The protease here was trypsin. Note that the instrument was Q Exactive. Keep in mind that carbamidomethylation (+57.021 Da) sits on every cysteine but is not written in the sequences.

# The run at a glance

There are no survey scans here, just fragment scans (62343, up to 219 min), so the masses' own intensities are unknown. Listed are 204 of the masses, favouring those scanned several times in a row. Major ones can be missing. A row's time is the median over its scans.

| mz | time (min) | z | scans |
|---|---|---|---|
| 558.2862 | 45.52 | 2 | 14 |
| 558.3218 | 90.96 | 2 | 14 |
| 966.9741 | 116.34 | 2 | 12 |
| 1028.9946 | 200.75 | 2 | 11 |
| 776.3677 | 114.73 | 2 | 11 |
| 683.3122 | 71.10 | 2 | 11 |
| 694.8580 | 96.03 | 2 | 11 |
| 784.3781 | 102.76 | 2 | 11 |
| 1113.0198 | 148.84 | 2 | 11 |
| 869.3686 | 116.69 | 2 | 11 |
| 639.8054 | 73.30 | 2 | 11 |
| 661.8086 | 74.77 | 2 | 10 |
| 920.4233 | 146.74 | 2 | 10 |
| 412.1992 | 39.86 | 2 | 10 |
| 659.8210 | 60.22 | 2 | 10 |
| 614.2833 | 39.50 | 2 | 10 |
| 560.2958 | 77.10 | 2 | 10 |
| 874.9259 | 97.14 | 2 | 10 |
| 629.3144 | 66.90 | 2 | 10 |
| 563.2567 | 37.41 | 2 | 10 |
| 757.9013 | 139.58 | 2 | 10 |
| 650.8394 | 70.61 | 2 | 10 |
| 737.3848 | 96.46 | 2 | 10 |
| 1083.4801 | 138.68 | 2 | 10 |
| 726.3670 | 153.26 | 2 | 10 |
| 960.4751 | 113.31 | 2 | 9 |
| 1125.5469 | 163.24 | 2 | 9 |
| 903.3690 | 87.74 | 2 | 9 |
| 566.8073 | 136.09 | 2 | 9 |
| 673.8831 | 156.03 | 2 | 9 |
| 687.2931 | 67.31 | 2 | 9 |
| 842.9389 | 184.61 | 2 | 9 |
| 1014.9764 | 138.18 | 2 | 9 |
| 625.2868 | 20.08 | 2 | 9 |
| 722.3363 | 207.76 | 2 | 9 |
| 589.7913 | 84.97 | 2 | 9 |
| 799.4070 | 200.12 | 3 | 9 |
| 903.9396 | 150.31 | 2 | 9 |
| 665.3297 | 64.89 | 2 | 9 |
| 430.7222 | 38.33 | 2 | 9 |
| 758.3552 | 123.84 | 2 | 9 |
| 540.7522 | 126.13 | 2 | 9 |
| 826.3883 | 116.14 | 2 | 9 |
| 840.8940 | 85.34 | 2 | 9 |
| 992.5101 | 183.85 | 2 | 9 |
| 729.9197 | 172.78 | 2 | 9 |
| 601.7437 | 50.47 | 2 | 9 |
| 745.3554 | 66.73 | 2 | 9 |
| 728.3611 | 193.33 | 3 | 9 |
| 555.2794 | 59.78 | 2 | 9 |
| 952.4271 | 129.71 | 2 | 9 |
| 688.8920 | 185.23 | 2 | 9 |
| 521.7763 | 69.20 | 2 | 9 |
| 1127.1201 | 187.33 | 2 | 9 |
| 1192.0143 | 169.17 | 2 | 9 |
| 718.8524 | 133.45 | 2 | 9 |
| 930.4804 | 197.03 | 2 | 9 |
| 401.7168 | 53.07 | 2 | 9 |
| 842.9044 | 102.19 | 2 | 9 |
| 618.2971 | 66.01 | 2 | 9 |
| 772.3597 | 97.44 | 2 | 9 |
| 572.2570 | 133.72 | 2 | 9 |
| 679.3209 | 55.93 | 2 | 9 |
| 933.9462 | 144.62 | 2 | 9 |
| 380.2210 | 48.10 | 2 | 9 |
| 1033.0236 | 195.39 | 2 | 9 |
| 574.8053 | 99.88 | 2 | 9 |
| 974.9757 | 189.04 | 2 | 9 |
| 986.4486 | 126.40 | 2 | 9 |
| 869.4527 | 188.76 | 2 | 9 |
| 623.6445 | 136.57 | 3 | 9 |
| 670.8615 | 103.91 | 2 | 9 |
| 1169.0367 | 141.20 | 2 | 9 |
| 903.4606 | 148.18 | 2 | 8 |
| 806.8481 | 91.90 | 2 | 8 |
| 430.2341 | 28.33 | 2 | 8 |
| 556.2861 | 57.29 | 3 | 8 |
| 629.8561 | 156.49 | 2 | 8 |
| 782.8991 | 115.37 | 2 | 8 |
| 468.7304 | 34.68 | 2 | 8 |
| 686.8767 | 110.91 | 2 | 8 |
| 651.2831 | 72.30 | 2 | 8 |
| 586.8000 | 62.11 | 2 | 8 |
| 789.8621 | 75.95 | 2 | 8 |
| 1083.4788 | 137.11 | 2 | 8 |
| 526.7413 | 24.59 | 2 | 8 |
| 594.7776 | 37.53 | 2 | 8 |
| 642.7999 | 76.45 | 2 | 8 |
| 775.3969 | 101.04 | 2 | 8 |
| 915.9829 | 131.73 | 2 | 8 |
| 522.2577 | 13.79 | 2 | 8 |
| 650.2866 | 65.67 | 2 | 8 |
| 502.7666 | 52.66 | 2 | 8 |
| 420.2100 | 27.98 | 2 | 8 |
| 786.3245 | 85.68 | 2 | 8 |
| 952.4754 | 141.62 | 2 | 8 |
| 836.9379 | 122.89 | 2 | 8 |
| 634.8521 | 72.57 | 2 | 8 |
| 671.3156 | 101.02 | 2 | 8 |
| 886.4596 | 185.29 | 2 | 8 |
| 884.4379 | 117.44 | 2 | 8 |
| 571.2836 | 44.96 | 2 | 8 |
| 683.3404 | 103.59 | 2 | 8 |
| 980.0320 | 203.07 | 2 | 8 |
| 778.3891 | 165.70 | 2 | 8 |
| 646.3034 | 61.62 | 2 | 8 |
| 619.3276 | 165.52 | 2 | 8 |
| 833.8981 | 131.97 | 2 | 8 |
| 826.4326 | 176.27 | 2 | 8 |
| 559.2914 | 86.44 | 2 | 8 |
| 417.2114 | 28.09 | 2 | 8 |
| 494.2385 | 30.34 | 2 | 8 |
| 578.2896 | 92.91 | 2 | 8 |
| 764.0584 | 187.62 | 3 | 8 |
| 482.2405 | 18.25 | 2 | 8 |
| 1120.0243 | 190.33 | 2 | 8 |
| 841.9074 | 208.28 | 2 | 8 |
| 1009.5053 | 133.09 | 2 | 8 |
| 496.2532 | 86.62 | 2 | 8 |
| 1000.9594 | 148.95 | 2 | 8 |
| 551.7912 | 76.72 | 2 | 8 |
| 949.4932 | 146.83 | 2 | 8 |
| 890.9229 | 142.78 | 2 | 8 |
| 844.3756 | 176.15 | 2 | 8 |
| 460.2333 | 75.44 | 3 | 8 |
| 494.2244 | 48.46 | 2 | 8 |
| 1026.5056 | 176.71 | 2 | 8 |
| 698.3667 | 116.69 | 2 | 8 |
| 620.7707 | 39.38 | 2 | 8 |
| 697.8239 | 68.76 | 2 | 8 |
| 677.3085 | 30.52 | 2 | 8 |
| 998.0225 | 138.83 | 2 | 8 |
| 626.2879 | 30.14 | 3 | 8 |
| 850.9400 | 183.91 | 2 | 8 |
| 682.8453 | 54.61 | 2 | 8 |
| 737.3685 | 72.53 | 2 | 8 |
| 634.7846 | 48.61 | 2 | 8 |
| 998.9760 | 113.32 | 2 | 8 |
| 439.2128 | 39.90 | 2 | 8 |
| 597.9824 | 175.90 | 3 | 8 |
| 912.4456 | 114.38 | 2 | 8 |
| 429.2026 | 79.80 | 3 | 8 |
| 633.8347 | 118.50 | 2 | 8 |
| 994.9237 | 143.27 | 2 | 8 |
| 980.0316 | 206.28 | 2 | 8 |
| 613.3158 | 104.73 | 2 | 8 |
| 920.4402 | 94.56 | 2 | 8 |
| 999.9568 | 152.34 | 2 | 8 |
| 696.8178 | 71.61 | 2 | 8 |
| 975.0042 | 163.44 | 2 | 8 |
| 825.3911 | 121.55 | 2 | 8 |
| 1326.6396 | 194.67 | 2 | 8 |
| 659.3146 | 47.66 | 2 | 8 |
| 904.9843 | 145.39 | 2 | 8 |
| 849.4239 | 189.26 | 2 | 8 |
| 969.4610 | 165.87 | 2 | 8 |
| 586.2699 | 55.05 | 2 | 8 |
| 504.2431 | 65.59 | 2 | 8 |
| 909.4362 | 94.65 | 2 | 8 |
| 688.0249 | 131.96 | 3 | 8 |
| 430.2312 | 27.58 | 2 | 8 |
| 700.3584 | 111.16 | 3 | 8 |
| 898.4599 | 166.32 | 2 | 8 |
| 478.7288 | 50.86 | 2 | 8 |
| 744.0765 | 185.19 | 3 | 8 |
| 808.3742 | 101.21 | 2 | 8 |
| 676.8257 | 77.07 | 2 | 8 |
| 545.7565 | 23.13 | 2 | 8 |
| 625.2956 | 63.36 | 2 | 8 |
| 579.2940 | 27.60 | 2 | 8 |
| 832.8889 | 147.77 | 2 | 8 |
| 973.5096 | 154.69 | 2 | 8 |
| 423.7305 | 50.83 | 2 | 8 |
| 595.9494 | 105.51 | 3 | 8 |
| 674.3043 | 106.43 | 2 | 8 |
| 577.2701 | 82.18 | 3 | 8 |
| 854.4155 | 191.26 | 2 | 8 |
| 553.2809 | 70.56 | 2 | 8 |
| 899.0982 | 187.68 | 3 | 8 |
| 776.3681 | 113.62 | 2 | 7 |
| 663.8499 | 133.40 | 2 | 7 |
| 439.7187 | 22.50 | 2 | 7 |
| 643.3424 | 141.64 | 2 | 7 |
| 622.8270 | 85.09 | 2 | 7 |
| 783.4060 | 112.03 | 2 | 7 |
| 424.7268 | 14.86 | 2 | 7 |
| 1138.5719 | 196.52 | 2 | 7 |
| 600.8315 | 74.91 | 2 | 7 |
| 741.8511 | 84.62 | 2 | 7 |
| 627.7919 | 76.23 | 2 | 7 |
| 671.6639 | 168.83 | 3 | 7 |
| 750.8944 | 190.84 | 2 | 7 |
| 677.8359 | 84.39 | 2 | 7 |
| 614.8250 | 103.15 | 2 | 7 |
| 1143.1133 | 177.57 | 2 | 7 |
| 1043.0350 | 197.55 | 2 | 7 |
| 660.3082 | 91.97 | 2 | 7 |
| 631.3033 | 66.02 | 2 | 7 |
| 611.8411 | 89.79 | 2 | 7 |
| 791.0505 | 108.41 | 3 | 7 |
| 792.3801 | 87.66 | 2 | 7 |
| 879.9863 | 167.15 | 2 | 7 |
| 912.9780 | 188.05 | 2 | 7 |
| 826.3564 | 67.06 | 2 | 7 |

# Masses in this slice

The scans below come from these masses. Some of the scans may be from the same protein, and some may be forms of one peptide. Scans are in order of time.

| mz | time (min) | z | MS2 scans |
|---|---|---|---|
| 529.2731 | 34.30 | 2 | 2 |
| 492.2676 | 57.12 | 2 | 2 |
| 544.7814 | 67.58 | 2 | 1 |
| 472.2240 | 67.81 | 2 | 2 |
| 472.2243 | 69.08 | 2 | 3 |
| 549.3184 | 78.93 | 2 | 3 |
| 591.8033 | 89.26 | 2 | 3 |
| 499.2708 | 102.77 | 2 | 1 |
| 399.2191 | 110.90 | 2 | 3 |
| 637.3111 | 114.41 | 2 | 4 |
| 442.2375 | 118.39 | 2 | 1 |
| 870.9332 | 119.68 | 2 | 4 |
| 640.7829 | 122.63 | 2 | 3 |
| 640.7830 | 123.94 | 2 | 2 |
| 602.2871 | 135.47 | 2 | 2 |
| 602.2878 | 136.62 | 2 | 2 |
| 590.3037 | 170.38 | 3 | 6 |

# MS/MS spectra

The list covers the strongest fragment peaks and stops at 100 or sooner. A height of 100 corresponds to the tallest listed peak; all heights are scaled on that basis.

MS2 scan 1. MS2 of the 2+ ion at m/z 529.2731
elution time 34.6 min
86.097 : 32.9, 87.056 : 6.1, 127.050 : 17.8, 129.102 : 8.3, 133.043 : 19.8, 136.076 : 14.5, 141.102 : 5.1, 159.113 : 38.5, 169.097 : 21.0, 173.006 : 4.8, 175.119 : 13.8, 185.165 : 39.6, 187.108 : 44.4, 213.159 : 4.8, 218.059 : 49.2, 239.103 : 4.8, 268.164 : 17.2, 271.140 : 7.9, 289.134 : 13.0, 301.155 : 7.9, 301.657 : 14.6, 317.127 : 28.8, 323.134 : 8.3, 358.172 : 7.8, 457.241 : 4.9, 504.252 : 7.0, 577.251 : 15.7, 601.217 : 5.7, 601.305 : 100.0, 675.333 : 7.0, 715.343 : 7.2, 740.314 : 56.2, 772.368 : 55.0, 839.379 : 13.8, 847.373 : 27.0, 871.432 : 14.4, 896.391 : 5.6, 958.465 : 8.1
Best match: VSVGNPGSGQR (high)
Peaks accounted for:
* 175.119 = y1+
* 504.252 = y5+
* 601.305 = y6+
* 301.155 = y6++
* 715.343 = y7+
* 358.172 = y7++
* 772.368 = y8+
* 871.432 = y9+
* 958.465 = y10+
* 187.108 = b2+
* 457.241 = b5+
* 169.097 = b2-H2O+
* 268.164 = b3-H2O+
* 159.113 = a2+
* 271.140 = int(VGN)
* 87.056 = immonium N
Probably mixed in: CGVYCNAGR, 2+, precursor 528.72. Ions: b2+ 218.059, b3+ 317.127, y5+ 577.251, y6+ 740.314, y7+ 839.379

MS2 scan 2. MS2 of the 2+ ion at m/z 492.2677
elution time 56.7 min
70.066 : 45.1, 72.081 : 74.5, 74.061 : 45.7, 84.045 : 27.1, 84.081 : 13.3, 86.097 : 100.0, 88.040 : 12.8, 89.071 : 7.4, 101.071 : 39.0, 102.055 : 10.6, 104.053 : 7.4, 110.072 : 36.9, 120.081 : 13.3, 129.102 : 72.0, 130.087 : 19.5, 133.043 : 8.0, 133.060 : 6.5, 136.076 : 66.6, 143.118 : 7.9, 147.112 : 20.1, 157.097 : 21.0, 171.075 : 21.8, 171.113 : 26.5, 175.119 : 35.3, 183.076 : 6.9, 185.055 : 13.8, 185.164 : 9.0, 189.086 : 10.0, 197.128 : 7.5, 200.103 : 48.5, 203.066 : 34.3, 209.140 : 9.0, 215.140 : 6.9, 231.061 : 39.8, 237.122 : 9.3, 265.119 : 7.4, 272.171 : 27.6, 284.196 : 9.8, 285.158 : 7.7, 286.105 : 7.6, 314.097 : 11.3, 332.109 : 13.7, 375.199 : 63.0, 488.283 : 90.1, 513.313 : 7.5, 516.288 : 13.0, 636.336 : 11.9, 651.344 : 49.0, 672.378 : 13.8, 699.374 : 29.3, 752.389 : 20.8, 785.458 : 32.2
Best match: GVQADQIPR (low)
Peaks accounted for:
* 175.119 = y1+
* 272.171 = y2+
* 513.313 = y4+
* 699.374 = y6+
* 157.097 = b2+
* 285.158 = b3+
* 129.102 = a2+
* 70.066 = immonium P
* 72.081 = immonium V
* 84.045 = immonium Q-NH3
* 86.097 = immonium L/I
* 88.040 = immonium D
* 101.071 = immonium Q

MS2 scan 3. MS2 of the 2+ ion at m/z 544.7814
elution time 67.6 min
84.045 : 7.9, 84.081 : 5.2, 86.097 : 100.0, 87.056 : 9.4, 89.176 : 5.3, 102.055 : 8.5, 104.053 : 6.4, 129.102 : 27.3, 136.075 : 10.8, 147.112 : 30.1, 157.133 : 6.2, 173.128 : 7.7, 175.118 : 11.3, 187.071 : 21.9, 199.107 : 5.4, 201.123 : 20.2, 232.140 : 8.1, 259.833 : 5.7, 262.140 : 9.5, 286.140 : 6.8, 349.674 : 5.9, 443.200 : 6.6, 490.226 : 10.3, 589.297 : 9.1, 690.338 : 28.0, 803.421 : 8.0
Best match: EGVITVEEGR (high)
Peaks accounted for:
* 175.118 = y1+
* 232.140 = y2+
* 490.226 = y4+
* 589.297 = y5+
* 690.338 = y6+
* 803.421 = y7+
* 187.071 = b2+
* 286.140 = b3+
* 102.055 = a1+
* 173.128 = int(TV-CO)
* 201.123 = int(TV)
* 84.045 = immonium E-H2O
* 86.097 = immonium L/I

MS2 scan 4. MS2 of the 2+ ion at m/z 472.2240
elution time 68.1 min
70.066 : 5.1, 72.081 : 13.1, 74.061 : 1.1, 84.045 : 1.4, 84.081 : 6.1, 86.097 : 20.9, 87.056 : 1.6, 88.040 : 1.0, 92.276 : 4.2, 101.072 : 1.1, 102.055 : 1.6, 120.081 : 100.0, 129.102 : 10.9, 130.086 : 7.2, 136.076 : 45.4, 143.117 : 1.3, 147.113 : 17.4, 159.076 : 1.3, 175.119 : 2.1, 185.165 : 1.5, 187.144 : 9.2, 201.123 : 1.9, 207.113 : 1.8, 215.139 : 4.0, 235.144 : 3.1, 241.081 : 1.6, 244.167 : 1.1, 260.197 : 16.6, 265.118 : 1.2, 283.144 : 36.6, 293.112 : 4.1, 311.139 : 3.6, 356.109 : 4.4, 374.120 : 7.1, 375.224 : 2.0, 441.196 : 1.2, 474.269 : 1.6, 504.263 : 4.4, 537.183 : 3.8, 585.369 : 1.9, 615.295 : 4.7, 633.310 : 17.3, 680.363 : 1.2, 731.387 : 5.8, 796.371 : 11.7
Best match: FYELEDK (medium)
Peaks accounted for:
* 147.113 = y1+
* 504.263 = y4+
* 633.310 = y5+
* 796.371 = y6+
* 311.139 = b2+
* 129.102 = y1-H2O+
* 130.086 = y1-NH3+
* 615.295 = y5-H2O+
* 283.144 = a2+
* 265.118 = int(YE-CO)
* 293.112 = int(YE)
* 84.045 = immonium E-H2O
* 84.081 = immonium K-NH3
* 86.097 = immonium L/I
* 88.040 = immonium D
* 102.055 = immonium E
* 120.081 = immonium F
* 136.076 = immonium Y

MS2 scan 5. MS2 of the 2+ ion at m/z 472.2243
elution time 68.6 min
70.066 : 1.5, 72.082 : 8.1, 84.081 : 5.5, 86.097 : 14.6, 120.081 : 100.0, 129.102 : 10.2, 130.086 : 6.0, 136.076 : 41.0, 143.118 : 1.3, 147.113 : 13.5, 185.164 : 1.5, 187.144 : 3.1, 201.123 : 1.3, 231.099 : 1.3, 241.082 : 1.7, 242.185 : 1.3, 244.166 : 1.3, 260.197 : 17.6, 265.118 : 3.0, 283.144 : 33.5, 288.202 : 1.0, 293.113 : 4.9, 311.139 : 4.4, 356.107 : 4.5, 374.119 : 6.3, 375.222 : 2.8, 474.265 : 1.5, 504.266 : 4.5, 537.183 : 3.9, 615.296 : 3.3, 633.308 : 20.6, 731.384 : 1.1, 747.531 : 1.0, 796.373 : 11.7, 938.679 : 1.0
Best match: FYELEDK (medium)
Peaks accounted for:
* 147.113 = y1+
* 504.266 = y4+
* 633.308 = y5+
* 796.373 = y6+
* 311.139 = b2+
* 129.102 = y1-H2O+
* 130.086 = y1-NH3+
* 615.296 = y5-H2O+
* 283.144 = a2+
* 265.118 = int(YE-CO)
* 293.113 = int(YE)
* 84.081 = immonium K-NH3
* 86.097 = immonium L/I
* 120.081 = immonium F
* 136.076 = immonium Y

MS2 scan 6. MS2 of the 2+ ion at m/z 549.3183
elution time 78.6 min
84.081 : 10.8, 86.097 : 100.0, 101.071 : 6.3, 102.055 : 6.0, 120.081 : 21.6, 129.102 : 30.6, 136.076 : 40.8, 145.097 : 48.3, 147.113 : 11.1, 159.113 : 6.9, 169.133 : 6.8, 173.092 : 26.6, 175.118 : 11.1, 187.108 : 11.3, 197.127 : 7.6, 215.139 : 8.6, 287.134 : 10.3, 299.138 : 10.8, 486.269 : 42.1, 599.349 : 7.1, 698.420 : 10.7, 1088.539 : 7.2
Best match: TAGGIVLPGNAK (high)
Peaks accounted for:
* 147.113 = y1+
* 486.269 = y5+
* 599.349 = y6+
* 698.420 = y7+
* 173.092 = b2+
* 287.134 = b4+
* 129.102 = y1-H2O+
* 145.097 = a2+
* 84.081 = immonium K-NH3
* 86.097 = immonium L/I

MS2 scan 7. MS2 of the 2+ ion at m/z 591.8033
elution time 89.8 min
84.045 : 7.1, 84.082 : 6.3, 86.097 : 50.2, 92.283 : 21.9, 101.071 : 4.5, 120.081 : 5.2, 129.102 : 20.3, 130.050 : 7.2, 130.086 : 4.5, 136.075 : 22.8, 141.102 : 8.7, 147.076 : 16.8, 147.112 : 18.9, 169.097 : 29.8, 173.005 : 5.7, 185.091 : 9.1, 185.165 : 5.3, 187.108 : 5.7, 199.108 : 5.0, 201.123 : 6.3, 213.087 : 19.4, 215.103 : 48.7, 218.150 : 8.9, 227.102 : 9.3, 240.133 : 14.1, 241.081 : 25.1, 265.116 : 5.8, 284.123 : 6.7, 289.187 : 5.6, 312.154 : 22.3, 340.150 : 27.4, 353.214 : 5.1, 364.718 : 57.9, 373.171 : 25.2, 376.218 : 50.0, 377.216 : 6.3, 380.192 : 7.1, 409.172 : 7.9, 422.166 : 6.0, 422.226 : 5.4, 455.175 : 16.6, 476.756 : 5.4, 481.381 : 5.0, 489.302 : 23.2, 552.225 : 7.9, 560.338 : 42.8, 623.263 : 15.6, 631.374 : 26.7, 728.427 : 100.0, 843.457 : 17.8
Best match: WTFMGALSAAK (high)
Peaks accounted for:
* 147.112 = y1+
* 218.150 = y2+
* 289.187 = y3+
* 376.218 = y4+
* 489.302 = y5+
* 560.338 = y6+
* 623.263 = b5+
* 129.102 = y1-H2O+
* 130.086 = y1-NH3+
* 201.123 = y2-NH3+
* 84.082 = immonium K-NH3
* 86.097 = immonium L/I
* 120.081 = immonium F

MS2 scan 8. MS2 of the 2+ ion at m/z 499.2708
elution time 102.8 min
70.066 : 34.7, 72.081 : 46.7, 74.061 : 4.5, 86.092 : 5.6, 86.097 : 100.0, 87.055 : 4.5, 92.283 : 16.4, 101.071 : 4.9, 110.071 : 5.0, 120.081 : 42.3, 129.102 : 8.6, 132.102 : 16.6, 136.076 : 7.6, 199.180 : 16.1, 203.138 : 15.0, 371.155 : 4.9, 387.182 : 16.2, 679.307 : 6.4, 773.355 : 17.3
Best match: GPQAENVVAL (low)
Peaks accounted for:
* 132.102 = y1+
* 203.138 = y2+
* 679.307 = b7-NH3+
* 70.066 = immonium P
* 72.081 = immonium V
* 86.097 = immonium L/I
* 87.055 = immonium N
* 101.071 = immonium Q

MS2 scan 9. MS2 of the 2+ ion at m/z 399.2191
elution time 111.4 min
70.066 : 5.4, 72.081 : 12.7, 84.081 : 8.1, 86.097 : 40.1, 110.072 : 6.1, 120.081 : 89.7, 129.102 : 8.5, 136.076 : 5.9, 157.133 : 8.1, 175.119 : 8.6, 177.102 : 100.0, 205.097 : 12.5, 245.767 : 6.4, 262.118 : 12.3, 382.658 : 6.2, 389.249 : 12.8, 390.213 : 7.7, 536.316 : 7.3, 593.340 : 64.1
Best match: GFGFITR (fairly high)
Peaks accounted for:
* 175.119 = y1+
* 389.249 = y3+
* 536.316 = y4+
* 593.340 = y5+
* 205.097 = b2+
* 262.118 = b3+
* 177.102 = a2+
* 390.213 = precursor-H2O++
* 86.097 = immonium L/I
* 120.081 = immonium F

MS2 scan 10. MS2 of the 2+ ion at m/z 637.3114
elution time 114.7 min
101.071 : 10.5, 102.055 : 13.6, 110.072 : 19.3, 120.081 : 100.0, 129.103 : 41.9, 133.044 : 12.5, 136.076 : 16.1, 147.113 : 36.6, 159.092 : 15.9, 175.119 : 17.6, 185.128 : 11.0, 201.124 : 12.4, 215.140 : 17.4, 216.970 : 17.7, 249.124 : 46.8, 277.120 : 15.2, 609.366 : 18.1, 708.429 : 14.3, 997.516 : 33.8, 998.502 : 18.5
Best match: FECEVYVLSK (medium)
Peaks accounted for:
* 147.113 = y1+
* 609.366 = y5+
* 708.429 = y6+
* 997.516 = y8+
* 277.120 = b2+
* 129.103 = y1-H2O+
* 249.124 = a2+
* 201.124 = int(LS)
* 102.055 = immonium E
* 120.081 = immonium F
* 133.044 = immonium C(cam)
* 136.076 = immonium Y

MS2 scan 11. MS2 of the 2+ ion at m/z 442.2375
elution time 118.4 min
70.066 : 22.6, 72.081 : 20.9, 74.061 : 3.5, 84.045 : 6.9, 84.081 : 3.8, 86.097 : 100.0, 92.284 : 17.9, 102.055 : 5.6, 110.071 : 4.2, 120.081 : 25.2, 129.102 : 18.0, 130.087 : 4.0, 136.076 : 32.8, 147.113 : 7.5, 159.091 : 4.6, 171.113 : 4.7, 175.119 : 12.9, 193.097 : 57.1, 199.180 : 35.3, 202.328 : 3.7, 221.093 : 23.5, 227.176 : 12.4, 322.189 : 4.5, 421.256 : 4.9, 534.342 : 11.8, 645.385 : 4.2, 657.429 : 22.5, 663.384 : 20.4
Best match: GYELVFR (high)
Peaks accounted for:
* 175.119 = y1+
* 322.189 = y2+
* 421.256 = y3+
* 534.342 = y4+
* 663.384 = y5+
* 221.093 = b2+
* 193.097 = a2+
* 72.081 = immonium V
* 84.045 = immonium E-H2O
* 86.097 = immonium L/I
* 102.055 = immonium E
* 120.081 = immonium F
* 136.076 = immonium Y

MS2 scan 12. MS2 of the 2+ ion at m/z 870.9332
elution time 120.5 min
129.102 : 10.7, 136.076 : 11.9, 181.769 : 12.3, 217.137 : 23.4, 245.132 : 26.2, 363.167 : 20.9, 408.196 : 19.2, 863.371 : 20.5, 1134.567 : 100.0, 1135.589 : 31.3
Best match: MIYAQPGQEGSVVSFK (low)
Peaks accounted for:
* 1134.567 = y11+
* 245.132 = b2+
* 408.196 = b3+
* 129.102 = y1-H2O+
* 217.137 = a2+
* 363.167 = int(YAQ)
* 136.076 = immonium Y

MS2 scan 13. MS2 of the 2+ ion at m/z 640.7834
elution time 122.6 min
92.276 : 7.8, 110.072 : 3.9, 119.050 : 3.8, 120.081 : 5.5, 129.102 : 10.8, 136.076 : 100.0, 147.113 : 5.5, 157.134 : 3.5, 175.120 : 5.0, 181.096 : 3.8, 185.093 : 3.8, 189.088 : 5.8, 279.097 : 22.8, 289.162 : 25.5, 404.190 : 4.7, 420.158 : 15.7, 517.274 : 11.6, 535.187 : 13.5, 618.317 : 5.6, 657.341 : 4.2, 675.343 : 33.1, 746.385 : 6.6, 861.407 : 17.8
Best match: NDASM(+15.99)ANGKSNR (very low)
Peaks accounted for:
* 175.120 = y1+
* 289.162 = y2+
* 675.343 = y6+
* 746.385 = y7+
* 535.187 = b5+
* 657.341 = y6-H2O+

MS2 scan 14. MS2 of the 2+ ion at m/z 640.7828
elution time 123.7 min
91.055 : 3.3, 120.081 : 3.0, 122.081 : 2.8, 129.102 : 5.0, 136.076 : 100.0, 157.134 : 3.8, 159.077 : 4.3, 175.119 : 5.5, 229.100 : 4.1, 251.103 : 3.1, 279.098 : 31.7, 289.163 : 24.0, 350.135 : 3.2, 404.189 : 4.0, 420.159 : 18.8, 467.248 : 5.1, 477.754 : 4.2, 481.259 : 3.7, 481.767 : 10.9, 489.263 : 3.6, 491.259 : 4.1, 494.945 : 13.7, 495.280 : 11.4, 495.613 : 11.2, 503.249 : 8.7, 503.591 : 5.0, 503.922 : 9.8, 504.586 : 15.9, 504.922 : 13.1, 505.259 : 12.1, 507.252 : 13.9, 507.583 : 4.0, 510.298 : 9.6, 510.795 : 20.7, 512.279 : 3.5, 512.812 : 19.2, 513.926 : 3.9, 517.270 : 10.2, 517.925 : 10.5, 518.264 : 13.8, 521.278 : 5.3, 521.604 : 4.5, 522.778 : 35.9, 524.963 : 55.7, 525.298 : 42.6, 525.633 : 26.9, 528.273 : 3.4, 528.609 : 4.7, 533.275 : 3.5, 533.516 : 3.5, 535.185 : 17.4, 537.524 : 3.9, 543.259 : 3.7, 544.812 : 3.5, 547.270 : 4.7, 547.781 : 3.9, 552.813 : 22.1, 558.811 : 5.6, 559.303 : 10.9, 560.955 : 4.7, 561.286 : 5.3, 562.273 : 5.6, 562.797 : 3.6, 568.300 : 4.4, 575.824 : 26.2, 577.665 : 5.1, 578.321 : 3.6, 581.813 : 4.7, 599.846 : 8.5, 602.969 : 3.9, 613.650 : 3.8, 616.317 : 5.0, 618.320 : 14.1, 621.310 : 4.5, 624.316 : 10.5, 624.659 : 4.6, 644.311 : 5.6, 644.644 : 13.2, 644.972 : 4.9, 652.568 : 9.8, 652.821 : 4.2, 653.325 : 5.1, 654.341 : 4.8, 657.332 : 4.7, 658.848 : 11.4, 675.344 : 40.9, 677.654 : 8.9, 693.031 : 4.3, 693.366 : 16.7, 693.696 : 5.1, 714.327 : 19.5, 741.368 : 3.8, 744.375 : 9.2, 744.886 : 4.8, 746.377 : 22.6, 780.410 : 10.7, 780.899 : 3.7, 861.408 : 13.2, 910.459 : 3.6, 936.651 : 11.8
Best match: no reliable match

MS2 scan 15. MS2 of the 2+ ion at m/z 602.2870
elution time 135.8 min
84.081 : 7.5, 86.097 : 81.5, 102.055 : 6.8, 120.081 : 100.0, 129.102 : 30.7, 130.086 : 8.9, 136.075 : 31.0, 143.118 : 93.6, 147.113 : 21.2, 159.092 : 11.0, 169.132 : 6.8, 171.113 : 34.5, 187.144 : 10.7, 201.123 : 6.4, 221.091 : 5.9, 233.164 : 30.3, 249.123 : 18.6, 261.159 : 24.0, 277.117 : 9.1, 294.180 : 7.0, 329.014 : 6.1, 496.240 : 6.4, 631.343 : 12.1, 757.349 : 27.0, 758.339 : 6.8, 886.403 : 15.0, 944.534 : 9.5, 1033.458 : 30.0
Best match: AVFENFDSFK (high)
Peaks accounted for:
* 147.113 = y1+
* 294.180 = y2+
* 496.240 = y4+
* 757.349 = y6+
* 886.403 = y7+
* 1033.458 = y8+
* 171.113 = b2+
* 129.102 = y1-H2O+
* 130.086 = y1-NH3+
* 143.118 = a2+
* 249.123 = int(FE-CO)
* 277.117 = int(FE)
* 84.081 = immonium K-NH3
* 102.055 = immonium E
* 120.081 = immonium F

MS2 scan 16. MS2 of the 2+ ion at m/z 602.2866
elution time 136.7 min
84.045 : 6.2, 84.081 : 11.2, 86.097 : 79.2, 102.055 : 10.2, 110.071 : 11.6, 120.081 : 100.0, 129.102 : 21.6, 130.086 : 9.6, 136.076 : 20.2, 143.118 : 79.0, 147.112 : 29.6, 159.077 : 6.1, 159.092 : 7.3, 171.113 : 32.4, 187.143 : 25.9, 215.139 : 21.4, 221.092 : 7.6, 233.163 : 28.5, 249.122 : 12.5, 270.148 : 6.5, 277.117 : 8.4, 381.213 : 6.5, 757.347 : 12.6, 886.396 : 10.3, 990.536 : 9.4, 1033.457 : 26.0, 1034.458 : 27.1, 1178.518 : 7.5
Same precursor as scan 15. The peaks in common include that scan's b2+, y1+, y6+, y7+ and y8+.
Best match: AVFENFDSFK (high)
Peaks accounted for:
* 147.112 = y1+
* 381.213 = y3+
* 757.347 = y6+
* 886.396 = y7+
* 1033.457 = y8+
* 171.113 = b2+
* 129.102 = y1-H2O+
* 130.086 = y1-NH3+
* 143.118 = a2+
* 249.122 = int(FE-CO)
* 277.117 = int(FE)
* 84.045 = immonium E-H2O
* 84.081 = immonium K-NH3
* 102.055 = immonium E
* 120.081 = immonium F
* 1034.458 = y8+ M+1

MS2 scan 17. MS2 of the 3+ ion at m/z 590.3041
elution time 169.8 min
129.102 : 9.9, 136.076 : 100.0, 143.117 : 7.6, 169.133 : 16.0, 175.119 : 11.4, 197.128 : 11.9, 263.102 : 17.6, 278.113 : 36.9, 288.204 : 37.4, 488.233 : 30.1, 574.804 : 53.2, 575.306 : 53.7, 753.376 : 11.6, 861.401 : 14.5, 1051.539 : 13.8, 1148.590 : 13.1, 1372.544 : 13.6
Best match: GGYFPVPPVDSLHDLR (fairly high)
Peaks accounted for:
* 175.119 = y1+
* 288.204 = y2+
* 1051.539 = y9+
* 1148.590 = y10+
* 574.804 = y10++
* 278.113 = b3+
* 169.133 = int(PV-CO)
* 197.128 = int(PV)
* 136.076 = immonium Y
* 575.306 = y10++ M+1

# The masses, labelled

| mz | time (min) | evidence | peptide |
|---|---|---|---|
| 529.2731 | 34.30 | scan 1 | VSVGNPGSGQR |
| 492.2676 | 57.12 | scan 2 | GVQADQIPR (uncertain) |
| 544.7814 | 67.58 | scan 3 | EGVITVEEGR |
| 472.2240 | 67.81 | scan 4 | FYELEDK (uncertain) |
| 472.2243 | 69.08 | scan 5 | FYELEDK (uncertain) |
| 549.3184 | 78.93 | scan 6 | TAGGIVLPGNAK |
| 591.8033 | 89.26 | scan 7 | WTFMGALSAAK |
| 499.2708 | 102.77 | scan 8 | GPQAENVVAL (uncertain) |
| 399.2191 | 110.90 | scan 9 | GFGFITR |
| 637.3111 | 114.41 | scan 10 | FECEVYVLSK (uncertain) |
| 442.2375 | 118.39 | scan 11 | GYELVFR |
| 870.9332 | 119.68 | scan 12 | MIYAQPGQEGSVVSFK (uncertain) |
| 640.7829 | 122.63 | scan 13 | NDASM(+15.99)ANGKSNR (only a guess) |
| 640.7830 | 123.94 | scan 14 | unlabelled |
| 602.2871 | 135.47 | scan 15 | AVFENFDSFK |
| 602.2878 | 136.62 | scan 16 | AVFENFDSFK |
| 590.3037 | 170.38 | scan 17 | GGYFPVPPVDSLHDLR |